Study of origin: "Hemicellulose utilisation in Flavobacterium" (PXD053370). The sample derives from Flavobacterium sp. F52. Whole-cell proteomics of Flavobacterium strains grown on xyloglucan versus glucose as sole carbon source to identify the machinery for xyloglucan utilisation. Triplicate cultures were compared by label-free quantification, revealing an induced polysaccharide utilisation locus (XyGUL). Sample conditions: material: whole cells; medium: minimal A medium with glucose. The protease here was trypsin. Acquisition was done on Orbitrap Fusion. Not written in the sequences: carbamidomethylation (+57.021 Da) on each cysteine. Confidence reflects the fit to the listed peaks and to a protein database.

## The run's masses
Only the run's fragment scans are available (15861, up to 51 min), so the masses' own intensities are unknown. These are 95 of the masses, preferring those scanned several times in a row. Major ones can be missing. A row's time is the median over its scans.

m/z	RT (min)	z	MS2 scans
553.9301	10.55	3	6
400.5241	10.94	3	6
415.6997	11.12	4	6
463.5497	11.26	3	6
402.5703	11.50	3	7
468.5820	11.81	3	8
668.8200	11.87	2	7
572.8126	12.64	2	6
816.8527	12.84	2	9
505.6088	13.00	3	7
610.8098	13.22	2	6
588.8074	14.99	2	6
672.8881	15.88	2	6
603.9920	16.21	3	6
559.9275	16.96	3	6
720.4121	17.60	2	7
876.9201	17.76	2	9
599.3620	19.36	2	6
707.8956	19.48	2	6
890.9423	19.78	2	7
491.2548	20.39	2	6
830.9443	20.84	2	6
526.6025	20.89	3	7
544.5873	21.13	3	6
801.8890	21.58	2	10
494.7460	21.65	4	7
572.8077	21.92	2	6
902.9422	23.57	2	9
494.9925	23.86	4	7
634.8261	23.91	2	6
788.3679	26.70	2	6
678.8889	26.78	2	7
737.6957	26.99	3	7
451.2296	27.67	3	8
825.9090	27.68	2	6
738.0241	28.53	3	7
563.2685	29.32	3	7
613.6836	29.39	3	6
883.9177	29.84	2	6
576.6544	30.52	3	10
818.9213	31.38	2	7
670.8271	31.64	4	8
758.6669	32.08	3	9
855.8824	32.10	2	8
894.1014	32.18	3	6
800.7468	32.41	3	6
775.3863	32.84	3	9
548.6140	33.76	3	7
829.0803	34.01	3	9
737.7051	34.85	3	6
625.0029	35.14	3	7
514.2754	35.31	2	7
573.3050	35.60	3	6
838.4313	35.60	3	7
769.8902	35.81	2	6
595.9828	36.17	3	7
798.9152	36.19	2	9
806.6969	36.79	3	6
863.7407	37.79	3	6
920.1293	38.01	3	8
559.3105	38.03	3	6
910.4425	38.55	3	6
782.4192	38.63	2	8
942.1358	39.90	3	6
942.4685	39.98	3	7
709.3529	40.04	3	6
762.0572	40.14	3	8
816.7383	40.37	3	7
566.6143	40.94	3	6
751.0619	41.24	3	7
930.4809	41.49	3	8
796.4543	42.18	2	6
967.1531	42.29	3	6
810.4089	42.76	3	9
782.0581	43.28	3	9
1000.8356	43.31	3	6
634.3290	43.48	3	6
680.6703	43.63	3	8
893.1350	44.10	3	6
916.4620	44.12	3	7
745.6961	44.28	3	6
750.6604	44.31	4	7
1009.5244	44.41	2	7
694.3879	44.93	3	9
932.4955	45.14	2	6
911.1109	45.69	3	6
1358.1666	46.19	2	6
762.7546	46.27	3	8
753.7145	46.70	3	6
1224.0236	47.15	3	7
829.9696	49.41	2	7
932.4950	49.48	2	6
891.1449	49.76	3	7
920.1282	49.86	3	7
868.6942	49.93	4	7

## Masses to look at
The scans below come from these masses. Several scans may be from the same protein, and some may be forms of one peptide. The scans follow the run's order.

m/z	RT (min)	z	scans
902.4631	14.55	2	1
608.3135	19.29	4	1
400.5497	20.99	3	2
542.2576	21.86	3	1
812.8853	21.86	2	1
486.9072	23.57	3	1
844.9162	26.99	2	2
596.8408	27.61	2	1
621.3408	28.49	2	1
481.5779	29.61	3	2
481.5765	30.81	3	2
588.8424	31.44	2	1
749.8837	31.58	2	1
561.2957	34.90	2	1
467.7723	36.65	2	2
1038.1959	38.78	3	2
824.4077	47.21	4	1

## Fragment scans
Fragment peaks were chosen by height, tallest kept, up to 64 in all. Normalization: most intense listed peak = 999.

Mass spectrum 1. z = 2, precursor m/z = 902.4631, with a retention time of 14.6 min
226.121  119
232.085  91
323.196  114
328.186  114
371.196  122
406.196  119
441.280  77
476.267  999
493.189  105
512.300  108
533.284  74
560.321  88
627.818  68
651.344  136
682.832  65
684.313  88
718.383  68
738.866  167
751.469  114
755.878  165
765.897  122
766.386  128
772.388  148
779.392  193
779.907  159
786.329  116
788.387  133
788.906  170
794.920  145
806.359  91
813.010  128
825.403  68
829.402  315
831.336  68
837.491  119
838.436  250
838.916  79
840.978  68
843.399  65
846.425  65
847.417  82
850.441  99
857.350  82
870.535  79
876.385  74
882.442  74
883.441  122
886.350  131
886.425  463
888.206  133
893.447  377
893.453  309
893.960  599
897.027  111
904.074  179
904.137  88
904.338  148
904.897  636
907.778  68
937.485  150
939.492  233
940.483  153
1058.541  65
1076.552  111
Interpreted peaks: 533.284 = y4, 939.492 = y8, 1076.552 = y9, 738.866 = y13(2+), 788.387 = y14(2+), 328.186 = b3, 512.300 = b5, 829.402 = b15(2+), 850.441 = y7-H2O, 1058.541 = y9-H2O, 779.392 = y14-H2O(2+), 847.417 = b8-H2O, 755.878 = b14-H2O(2+), 893.453 = parent-H2O(2+), 893.960 = parent-H2O(2+) M+1
Assignment: IDVIATDHAPHTKEEK
Confidence: 90%

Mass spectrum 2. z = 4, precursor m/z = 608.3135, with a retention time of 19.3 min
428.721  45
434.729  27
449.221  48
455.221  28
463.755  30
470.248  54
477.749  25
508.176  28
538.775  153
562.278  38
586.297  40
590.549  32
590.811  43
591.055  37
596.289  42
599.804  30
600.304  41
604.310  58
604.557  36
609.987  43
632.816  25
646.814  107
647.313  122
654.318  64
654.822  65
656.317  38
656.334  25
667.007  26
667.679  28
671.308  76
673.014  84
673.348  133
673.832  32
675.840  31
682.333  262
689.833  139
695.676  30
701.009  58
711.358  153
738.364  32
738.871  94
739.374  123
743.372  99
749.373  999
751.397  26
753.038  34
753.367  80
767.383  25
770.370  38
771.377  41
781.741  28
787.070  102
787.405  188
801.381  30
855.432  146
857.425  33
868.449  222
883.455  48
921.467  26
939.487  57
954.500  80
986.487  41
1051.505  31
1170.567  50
Against scan 1, this peptide measures about 626.31 Da heavier. Recurring here: scan 1's y8 and y13(2+). Shifted by that mass: scan 1's b3 to 954.500 (b9 here).
Interpreted peaks: 868.449 = y7, 434.729 = y7(2+), 939.487 = y8, 470.248 = y8(2+), 538.775 = y9(2+), 596.289 = y10(2+), 646.814 = y11(2+), 682.333 = y12(2+), 455.221 = y12(3+), 738.871 = y13(2+), 673.014 = y18(3+), 711.358 = y19(3+), 749.373 = y20(3+), 562.278 = y20(4+), 787.070 = y21(3+), 590.549 = y21(4+), 855.432 = b8, 954.500 = b9, 477.749 = b9(2+), 921.467 = y8-H2O, 647.313 = y11(2+) M+1, 673.348 = y18(3+) M+1, 739.374 = y13(2+) M+1, 787.405 = y21(3+) M+1
Assignment: ALNDGRIDVIATDHAPHTKEEK
Confidence: 99%

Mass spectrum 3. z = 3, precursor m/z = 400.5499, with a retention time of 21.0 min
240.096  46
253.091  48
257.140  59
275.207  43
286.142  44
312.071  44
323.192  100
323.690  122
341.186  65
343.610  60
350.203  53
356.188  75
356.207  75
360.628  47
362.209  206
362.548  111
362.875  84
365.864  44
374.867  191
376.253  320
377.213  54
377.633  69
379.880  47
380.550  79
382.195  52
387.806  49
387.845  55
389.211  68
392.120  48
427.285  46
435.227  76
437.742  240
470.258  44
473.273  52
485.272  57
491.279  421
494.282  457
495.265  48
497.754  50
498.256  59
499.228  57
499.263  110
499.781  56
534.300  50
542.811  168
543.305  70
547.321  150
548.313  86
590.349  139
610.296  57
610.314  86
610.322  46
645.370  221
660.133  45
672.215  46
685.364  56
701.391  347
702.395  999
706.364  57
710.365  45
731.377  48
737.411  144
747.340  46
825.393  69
Interpreted peaks: 275.207 = y2, 376.253 = y3, 491.279 = y4, 590.349 = y5, 737.411 = y6, 437.742 = y7(2+), 494.282 = y8(2+), 542.811 = y9(2+), 362.209 = y9(3+), 610.296 = b5, 473.273 = y4-H2O, 485.272 = y8-H2O(2+), 534.300 = y9-NH3(2+), 499.228 = internal-HFVD
Assignment: DPLHFVDTKK
Confidence: 99%

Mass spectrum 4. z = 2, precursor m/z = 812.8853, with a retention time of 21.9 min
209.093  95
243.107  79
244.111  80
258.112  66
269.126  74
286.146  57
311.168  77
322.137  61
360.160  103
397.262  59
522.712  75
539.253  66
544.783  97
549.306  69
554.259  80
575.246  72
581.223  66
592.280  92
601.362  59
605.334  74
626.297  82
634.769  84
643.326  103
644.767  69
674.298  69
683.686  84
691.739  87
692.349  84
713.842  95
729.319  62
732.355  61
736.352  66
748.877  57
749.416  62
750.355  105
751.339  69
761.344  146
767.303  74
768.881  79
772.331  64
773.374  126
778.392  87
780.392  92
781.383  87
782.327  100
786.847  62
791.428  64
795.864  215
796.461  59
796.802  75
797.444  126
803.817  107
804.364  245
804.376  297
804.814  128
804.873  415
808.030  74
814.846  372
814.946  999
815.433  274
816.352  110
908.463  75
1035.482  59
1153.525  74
Interpreted peaks: 554.259 = y4, 243.107 = b2, 908.463 = b8, 626.297 = y10-H2O(2+), 804.376 = parent-NH3(2+), 804.873 = parent-NH3(2+) M+1
Assignment: NQLNTSIHYDTYR
Confidence: 90%

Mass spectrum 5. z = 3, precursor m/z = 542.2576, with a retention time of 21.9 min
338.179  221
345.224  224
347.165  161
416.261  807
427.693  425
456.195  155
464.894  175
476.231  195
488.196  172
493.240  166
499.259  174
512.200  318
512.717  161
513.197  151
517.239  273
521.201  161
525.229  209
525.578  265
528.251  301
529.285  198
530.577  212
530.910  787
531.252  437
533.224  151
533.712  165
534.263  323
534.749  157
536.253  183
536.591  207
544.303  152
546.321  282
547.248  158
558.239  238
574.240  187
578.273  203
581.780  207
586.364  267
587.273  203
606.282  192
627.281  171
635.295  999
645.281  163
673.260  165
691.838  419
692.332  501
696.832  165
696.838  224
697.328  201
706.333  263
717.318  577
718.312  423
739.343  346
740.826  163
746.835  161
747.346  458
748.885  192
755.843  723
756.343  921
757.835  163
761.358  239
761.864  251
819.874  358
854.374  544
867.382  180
Interpreted peaks: 338.179 = y2, 717.318 = y5, 854.374 = y6, 427.693 = y6(2+), 578.273 = y9(2+), 635.295 = y10(2+), 691.838 = y11(2+), 747.346 = y12-NH3(2+), 536.253 = parent-H2O(3+), 536.591 = parent-NH3(3+)
Assignment: NQLNTSIHYDTYR
Confidence: 99%

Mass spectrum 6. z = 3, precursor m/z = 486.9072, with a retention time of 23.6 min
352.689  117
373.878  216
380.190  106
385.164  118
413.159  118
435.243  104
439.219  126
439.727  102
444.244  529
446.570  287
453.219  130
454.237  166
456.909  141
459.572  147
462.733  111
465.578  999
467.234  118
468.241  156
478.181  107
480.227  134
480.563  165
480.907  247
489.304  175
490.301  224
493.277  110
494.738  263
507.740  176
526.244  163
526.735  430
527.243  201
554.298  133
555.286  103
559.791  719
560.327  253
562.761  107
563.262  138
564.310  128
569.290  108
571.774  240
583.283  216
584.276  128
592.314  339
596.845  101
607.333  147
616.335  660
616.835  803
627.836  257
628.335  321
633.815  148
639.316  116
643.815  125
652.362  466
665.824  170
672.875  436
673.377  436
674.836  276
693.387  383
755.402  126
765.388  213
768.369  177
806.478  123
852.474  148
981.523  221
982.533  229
Interpreted peaks: 554.298 = y4, 592.314 = y9(2+), 627.836 = y10(2+), 413.159 = b4, 526.244 = b5, 768.369 = b7, 453.219 = b8(2+), 526.735 = b9(2+), 583.283 = b10(2+), 490.301 = y4-CH4SO, 385.164 = a4, 465.578 = parent-CH4SO(3+), 480.907 = parent-H2O(3+), 628.335 = y10(2+) M+1
Assignment: GM[Oxidation]AHLLEHM[Oxidation]LFK
Confidence: 90%
Probable second peptide in the scan: LIIHESIYDKVK (3+), giving 489.304 = y4, 652.362 = y5, 693.387 = b6, 806.478 = b7, 981.523 = y8

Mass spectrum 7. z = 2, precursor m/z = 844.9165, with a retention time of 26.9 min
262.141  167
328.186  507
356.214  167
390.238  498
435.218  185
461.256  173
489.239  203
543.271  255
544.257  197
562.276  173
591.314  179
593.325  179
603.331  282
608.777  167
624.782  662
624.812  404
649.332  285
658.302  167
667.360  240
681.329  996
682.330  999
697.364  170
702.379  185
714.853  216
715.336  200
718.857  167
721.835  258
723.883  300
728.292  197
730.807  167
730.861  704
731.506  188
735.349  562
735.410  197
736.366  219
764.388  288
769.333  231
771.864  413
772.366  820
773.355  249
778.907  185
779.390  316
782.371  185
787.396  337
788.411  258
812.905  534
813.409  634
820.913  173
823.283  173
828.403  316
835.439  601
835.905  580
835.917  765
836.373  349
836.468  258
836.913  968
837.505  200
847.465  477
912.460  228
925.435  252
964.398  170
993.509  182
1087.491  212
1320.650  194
Interpreted peaks: 262.141 = y2, 390.238 = y3, 649.332 = y5, 925.435 = y7, 624.782 = y10(2+), 681.329 = y11(2+), 730.861 = y12(2+), 787.396 = y13(2+), 328.186 = b3, 764.388 = b7, 771.864 = b13(2+), 778.907 = y13-NH3(2+), 835.917 = parent-H2O(2+)
Assignment: DIVLGEHFEQMKDK
Confidence: 99%

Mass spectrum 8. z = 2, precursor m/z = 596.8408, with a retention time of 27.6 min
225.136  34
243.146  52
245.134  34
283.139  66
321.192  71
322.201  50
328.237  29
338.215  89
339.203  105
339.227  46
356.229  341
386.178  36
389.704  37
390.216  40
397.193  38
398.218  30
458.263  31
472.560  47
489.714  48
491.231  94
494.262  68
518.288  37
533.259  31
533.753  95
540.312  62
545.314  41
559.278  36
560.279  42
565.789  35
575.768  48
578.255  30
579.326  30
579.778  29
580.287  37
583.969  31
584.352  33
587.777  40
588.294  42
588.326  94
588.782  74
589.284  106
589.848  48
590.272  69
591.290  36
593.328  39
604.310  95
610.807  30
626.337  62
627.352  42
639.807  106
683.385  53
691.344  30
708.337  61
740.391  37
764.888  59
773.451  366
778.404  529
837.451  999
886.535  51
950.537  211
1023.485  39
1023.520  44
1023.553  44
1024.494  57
Interpreted peaks: 494.262 = y4, 593.328 = y5, 740.391 = y6, 837.451 = y7, 950.537 = y8, 243.146 = b2, 356.229 = b3, 773.451 = y7-CH4SO, 886.535 = y8-CH4SO, 225.136 = b2-H2O, 338.215 = b3-H2O, 339.203 = b3-NH3, 328.237 = a3, 588.326 = parent-NH3(2+), 491.231 = internal-PFVM[Oxidation], 604.310 = internal-PFVM[Oxidation]I, 691.344 = internal-PFVM[Oxidation]IS
Assignment: NKLPFVM[Oxidation]ISK
Confidence: 85%
Other candidates: NKIPFVM[Oxidation]ISK - 15%
I/L variants: identical fragment masses.

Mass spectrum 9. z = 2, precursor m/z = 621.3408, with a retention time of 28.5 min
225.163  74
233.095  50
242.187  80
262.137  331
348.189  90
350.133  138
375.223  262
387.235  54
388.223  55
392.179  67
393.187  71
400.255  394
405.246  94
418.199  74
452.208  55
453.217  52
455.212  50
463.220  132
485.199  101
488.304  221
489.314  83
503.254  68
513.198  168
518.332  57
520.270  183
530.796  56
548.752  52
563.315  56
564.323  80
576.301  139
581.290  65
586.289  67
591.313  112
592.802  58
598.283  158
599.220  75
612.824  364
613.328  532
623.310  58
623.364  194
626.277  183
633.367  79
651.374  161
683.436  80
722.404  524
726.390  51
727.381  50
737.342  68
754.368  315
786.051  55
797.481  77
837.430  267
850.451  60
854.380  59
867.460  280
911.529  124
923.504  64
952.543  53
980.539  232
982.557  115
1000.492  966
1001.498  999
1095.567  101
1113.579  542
Interpreted peaks: 262.137 = y2, 375.223 = y3, 488.304 = y4, 651.374 = y5, 722.404 = y6, 837.430 = y7, 1000.492 = y8, 1113.579 = y9, 242.187 = b2, 405.246 = b3, 520.270 = b4, 591.313 = b5, 754.368 = b6, 867.460 = b7, 980.539 = b8, 1095.567 = b9, 633.367 = y5-H2O, 225.163 = b2-NH3, 387.235 = b3-H2O, 388.223 = b3-NH3, 503.254 = b4-NH3, 737.342 = b6-NH3, 563.315 = a5, 952.543 = a8, 612.824 = parent-NH3(2+), 348.189 = internal-AYL, 350.133 = internal-YDA, 392.179 = internal-LYD, 463.220 = internal-LYDA, 513.198 = internal-YDAY, 613.328 = parent-NH3(2+) M+1, 1001.498 = y8 M+1
Assignment: KLYDAYLLDK
Confidence: 99%

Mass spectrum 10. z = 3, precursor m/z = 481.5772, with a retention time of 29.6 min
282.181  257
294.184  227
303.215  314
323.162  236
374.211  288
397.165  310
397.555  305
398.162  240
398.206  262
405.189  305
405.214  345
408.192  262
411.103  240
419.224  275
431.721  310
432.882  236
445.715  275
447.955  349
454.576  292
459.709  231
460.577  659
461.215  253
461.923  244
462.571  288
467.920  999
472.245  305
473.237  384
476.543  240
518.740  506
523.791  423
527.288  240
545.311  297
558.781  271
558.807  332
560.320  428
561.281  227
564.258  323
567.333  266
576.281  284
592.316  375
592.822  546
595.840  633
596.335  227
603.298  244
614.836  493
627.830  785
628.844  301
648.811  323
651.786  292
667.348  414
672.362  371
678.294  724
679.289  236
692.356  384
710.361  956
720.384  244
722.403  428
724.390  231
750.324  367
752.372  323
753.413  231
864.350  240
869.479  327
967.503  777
Relative to scan 6, this peptide measures about 15.99 Da lighter. The peaks in common include that scan's y9(2+) and y10(2+). Moved by the same mass, divided by the ion's charge: scan 6's b4 to 397.165, b7 to 752.372, b9(2+) to 518.740.
Interpreted peaks: 294.184 = y2, 523.791 = y8(2+), 592.316 = y9(2+), 627.830 = y10(2+), 462.571 = y11(3+), 397.165 = b4, 752.372 = b7, 518.740 = b9(2+), 648.811 = b11(2+), 560.320 = y9-CH4SO(2+), 595.840 = y10-CH4SO(2+), 592.822 = y9(2+) M+1
Assignment: GMAHLLEHM[Oxidation]LFK
Confidence: 90%

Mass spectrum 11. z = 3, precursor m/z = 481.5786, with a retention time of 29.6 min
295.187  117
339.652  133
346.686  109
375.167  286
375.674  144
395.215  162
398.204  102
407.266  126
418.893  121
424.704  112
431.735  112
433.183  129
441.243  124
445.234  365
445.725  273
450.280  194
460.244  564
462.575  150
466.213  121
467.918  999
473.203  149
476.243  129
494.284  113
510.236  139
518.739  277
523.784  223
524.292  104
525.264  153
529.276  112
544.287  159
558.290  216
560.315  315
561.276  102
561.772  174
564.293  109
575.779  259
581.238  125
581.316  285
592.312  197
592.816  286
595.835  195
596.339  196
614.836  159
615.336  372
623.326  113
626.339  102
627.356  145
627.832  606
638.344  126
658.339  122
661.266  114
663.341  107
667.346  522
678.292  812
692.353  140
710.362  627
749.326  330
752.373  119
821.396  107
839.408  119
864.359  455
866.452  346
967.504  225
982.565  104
Same precursor as scan 10 and at about the same time. Recurring here: scan 10's b7, b9(2+), y8(2+), y9(2+) and y10(2+).
Interpreted peaks: 407.266 = y3, 523.784 = y8(2+), 592.312 = y9(2+), 395.215 = y9(3+), 627.832 = y10(2+), 418.893 = y10(3+), 510.236 = b5, 623.326 = b6, 752.373 = b7, 518.739 = b9(2+), 627.356 = y5-CH4SO, 982.565 = y8-CH4SO, 560.315 = y9-CH4SO(2+), 595.835 = y10-CH4SO(2+), 460.244 = parent-CH4SO(3+), 592.816 = y9(2+) M+1, 596.339 = y10-CH4SO(2+) M+1
Assignment: GMAHLLEHM[Oxidation]LFK
Confidence: 90%

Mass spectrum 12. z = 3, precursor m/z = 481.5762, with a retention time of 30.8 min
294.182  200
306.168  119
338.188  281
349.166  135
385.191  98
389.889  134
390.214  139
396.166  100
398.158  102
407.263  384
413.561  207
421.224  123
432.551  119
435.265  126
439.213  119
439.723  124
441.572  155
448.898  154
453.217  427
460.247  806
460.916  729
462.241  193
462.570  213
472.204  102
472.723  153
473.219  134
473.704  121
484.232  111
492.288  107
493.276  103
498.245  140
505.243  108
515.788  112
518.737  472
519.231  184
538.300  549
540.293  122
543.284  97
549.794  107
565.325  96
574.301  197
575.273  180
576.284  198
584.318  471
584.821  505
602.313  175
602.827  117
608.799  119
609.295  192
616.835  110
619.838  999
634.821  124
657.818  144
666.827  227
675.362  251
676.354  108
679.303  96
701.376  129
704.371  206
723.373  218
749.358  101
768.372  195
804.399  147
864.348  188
Same precursor as scan 10. A modification may sit on another residue here, which would move the fragments between the two sites. The peaks in common include scan 10's b9(2+), y2 and y11(3+).
Interpreted peaks: 294.182 = y2, 407.263 = y3, 538.300 = y4, 675.362 = y5, 338.188 = y5(2+), 804.399 = y6, 515.788 = y8(2+), 584.318 = y9(2+), 619.838 = y10(2+), 413.561 = y10(3+), 462.570 = y11(3+), 768.372 = b7, 453.217 = b8(2+), 518.737 = b9(2+), 575.273 = b10(2+), 462.241 = b5-CH4SO, 704.371 = b7-CH4SO, 460.247 = parent-CH4SO(3+), 493.276 = internal-HLLE, 584.821 = y9(2+) M+1
Assignment: GM[Oxidation]AHLLEHMLFK
Confidence: 90%

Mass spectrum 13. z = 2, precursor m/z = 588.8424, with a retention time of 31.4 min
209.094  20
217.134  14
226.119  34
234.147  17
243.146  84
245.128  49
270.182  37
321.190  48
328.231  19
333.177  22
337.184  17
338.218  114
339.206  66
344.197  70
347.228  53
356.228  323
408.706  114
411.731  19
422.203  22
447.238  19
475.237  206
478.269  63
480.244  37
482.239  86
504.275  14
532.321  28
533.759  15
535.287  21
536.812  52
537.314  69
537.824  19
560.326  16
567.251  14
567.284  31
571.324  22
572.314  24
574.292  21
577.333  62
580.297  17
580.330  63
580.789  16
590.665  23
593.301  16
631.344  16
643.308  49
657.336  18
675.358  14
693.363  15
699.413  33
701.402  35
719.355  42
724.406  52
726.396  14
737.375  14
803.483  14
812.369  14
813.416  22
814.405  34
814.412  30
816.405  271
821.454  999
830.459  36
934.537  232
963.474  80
Relative to scan 8, the neutral mass is about 16.00 Da lighter. Recurring here: scan 8's b2 and b3. Shifted by that mass: that scan's y4 to 478.269, y5 to 577.333, y6 to 724.406, y7 to 821.454, y8 to 934.537.
Interpreted peaks: 234.147 = y2, 347.228 = y3, 478.269 = y4, 577.333 = y5, 724.406 = y6, 821.454 = y7, 934.537 = y8, 243.146 = b2, 356.228 = b3, 699.413 = b6, 830.459 = b7, 226.119 = b2-NH3, 338.218 = b3-H2O, 339.206 = b3-NH3, 328.231 = a3, 580.330 = parent-NH3(2+), 217.134 = internal-PF-CO, 245.128 = internal-PF, 344.197 = internal-PFV, 475.237 = internal-PFVM
Assignment: NKLPFVMISK
Confidence: 85%
Other candidates: NKIPFVMISK - 15%
I/L variants: identical fragment masses.

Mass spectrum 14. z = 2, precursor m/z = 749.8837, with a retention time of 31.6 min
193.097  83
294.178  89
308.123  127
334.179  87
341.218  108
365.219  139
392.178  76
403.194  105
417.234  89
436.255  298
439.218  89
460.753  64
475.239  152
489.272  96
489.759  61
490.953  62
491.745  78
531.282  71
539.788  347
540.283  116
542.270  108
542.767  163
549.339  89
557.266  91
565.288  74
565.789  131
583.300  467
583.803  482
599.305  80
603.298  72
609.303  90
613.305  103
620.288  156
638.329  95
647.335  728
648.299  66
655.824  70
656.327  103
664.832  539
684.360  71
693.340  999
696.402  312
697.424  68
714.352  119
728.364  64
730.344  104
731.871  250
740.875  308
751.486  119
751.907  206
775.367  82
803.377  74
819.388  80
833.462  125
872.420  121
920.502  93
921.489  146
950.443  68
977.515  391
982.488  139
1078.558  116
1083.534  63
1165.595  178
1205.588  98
Interpreted peaks: 294.178 = y2, 365.219 = y3, 436.255 = y4, 549.339 = y5, 696.402 = y6, 833.462 = y7, 417.234 = y7(2+), 920.502 = y8, 460.753 = y8(2+), 977.515 = y9, 489.272 = y9(2+), 1078.558 = y10, 539.788 = y10(2+), 1165.595 = y11, 583.300 = y11(2+), 664.832 = y12(2+), 693.340 = y13(2+), 334.179 = b3, 803.377 = b8, 950.443 = b9, 1205.588 = b12, 603.298 = b12(2+), 531.282 = y10-NH3(2+), 655.824 = y12-H2O(2+), 656.327 = y12-NH3(2+), 403.194 = b4-H2O, 648.299 = b7-H2O, 775.367 = a8, 740.875 = parent-H2O(2+), 308.123 = internal-GYS, 583.803 = y11(2+) M+1
Assignment: IGYSTGSHFIAAFK
Confidence: 99%

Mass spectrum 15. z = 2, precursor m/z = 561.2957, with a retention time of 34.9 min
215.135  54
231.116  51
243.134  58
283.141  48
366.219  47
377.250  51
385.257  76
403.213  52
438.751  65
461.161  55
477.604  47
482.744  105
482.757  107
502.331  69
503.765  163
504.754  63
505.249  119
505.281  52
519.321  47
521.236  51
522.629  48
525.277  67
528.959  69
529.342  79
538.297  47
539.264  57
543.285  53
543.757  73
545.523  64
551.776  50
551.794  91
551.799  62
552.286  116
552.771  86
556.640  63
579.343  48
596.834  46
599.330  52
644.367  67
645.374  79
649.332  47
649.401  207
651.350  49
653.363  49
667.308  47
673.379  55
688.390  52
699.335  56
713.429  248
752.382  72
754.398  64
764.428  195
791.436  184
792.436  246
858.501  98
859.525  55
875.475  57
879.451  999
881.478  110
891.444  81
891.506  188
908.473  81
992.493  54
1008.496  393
Interpreted peaks: 502.331 = y4, 649.401 = y5, 764.428 = y6, 879.451 = y7, 1008.496 = y8, 504.754 = y8(2+), 243.134 = b2, 215.135 = a2, 552.286 = parent-H2O(2+)
Assignment: IEDDFTLIR
Confidence: 99%

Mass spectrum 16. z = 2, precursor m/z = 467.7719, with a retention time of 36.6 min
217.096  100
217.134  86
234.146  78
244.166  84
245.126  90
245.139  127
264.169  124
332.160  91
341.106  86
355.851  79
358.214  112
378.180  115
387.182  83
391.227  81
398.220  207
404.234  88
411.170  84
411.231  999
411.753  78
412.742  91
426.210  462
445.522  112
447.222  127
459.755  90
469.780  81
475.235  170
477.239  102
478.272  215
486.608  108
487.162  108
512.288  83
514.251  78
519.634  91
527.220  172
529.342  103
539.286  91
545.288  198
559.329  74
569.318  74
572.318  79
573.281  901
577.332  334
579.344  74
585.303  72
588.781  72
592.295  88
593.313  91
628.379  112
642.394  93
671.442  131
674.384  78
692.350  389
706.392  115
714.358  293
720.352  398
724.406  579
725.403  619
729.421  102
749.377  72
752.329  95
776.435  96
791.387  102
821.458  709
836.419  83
Relative to scan 13, the neutral mass is about 242.14 Da lighter. The peaks in common include scan 13's y2, y4, y5, y6 and y7.
Interpreted peaks: 234.146 = y2, 478.272 = y4, 577.332 = y5, 724.406 = y6, 821.458 = y7, 411.231 = y7(2+), 358.214 = b3, 559.329 = y5-H2O, 706.392 = y6-H2O, 475.235 = internal-PFVM
Assignment: LPFVMISK
Confidence: 85%
Other candidates: IPFVMISK - 15%
I/L variants: identical fragment masses.

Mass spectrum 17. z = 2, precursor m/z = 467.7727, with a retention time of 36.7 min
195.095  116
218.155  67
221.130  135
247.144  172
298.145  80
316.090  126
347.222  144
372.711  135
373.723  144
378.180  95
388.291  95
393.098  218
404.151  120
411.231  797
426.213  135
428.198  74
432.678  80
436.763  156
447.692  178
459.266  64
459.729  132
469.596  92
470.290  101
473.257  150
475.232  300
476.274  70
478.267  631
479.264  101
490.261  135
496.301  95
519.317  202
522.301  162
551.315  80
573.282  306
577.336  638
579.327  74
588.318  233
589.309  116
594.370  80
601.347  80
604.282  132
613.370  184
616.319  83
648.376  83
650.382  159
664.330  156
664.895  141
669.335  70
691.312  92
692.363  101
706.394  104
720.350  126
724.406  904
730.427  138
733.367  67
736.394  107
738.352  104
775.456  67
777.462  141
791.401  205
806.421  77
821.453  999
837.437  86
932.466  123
Same precursor as scan 16 and at about the same time. Recurring here: that scan's y4, y5, y6, y7 and y7(2+).
Interpreted peaks: 478.267 = y4, 577.336 = y5, 724.406 = y6, 821.453 = y7, 411.231 = y7(2+), 588.318 = b5, 706.394 = y6-H2O, 378.180 = internal-FVM, 475.232 = internal-PFVM
Assignment: LPFVMISK
Confidence: 85%
Other candidates: IPFVMISK - 15%
I/L variants: identical fragment masses.

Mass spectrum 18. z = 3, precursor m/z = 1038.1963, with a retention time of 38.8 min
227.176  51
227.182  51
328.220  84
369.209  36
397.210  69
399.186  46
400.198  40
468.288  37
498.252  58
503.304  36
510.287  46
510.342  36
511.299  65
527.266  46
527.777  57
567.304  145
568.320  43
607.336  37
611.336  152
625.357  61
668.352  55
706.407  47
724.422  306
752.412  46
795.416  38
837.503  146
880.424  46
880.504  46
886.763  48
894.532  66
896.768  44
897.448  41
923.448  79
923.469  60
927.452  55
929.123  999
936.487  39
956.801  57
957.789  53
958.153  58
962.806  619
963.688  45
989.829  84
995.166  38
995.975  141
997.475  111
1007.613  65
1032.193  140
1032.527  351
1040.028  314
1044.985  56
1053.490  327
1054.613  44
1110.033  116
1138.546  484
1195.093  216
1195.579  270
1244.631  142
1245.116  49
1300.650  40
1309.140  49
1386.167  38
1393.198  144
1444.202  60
Interpreted peaks: nothing assigned
Assignment: no confident match

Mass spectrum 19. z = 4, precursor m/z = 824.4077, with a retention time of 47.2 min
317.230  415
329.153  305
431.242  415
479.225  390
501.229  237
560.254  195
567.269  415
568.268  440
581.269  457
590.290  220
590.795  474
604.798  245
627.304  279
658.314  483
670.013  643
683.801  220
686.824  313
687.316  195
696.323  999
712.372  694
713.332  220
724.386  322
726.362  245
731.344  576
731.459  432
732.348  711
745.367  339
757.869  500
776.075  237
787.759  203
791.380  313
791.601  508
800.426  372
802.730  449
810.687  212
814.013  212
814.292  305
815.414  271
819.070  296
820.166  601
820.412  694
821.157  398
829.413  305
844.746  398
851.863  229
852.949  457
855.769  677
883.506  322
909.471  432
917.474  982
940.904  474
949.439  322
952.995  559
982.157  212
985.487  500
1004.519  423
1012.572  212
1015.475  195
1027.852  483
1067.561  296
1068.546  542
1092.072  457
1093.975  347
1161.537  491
Interpreted peaks: 431.242 = y7(2+), 852.949 = y14(2+), 917.474 = y15(2+), 952.995 = y16(2+), 1067.561 = y18(2+), 731.344 = b7, 479.225 = b9(2+), 1161.537 = b11, 581.269 = b11(2+), 713.332 = b7-H2O, 686.824 = b13-H2O(2+), 687.316 = b13-NH3(2+), 820.166 = parent-NH3(4+), 820.412 = parent-NH3(4+) M+1
Assignment: DTTGKDLPEGFQTAEFLLEHGFLDFITPR
Confidence: 90%

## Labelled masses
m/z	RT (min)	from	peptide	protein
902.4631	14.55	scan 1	IDVIATDHAPHTKEEK	allB
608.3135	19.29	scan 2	ALNDGRIDVIATDHAPHTKEEK	allB
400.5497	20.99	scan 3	DPLHFVDTKK	accD
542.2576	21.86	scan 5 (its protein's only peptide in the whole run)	NQLNTSIHYDTYR	NTE family protein (A0ABY0L5E1) (rests on one peptide)
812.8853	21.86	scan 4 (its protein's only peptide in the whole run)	NQLNTSIHYDTYR	NTE family protein (A0ABY0L5E1) (rests on one peptide)
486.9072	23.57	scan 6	GM[Oxidation]AHLLEHM[Oxidation]LFK	-
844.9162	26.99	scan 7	DIVLGEHFEQMKDK	-
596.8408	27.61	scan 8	NKLPFVM[Oxidation]ISK	accD
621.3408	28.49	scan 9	KLYDAYLLDK	-
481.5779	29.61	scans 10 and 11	GMAHLLEHM[Oxidation]LFK	-
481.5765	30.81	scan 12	GM[Oxidation]AHLLEHMLFK	-
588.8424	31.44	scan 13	NKLPFVMISK	accD
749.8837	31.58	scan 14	IGYSTGSHFIAAFK	Helix-turn-helix domain-containing protein (A0A444VWQ6)
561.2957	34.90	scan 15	IEDDFTLIR	Helix-turn-helix domain-containing protein (A0A444VWQ6)
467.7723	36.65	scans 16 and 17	LPFVMISK	accD
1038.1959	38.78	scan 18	no label	-
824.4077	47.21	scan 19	DTTGKDLPEGFQTAEFLLEHGFLDFITPR	accD

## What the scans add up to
- Scans 1 and 2: 2 peptides of Allantoinase (allB, A0AAC9GIA2, Flavobacterium anhuiense). These scans cover residues 299-320 of its 446 residues.
- Scans 3, 8, 13, 16, 17 and 19: 4 peptides of Acetyl-coenzyme A carboxylase carboxyl transferase subunit beta (accD, A0AAC9CY31, Flavobacterium anhuiense). These scans cover residues 82-91, 153-162 and 236-264 of its 285 residues.
- Scans 14 and 15: 2 peptides of Helix-turn-helix domain-containing protein (NU08_2902, A0A444VWQ6, Flavobacterium anhuiense). These scans cover residues 9-17 and 259-272 of its 290 residues.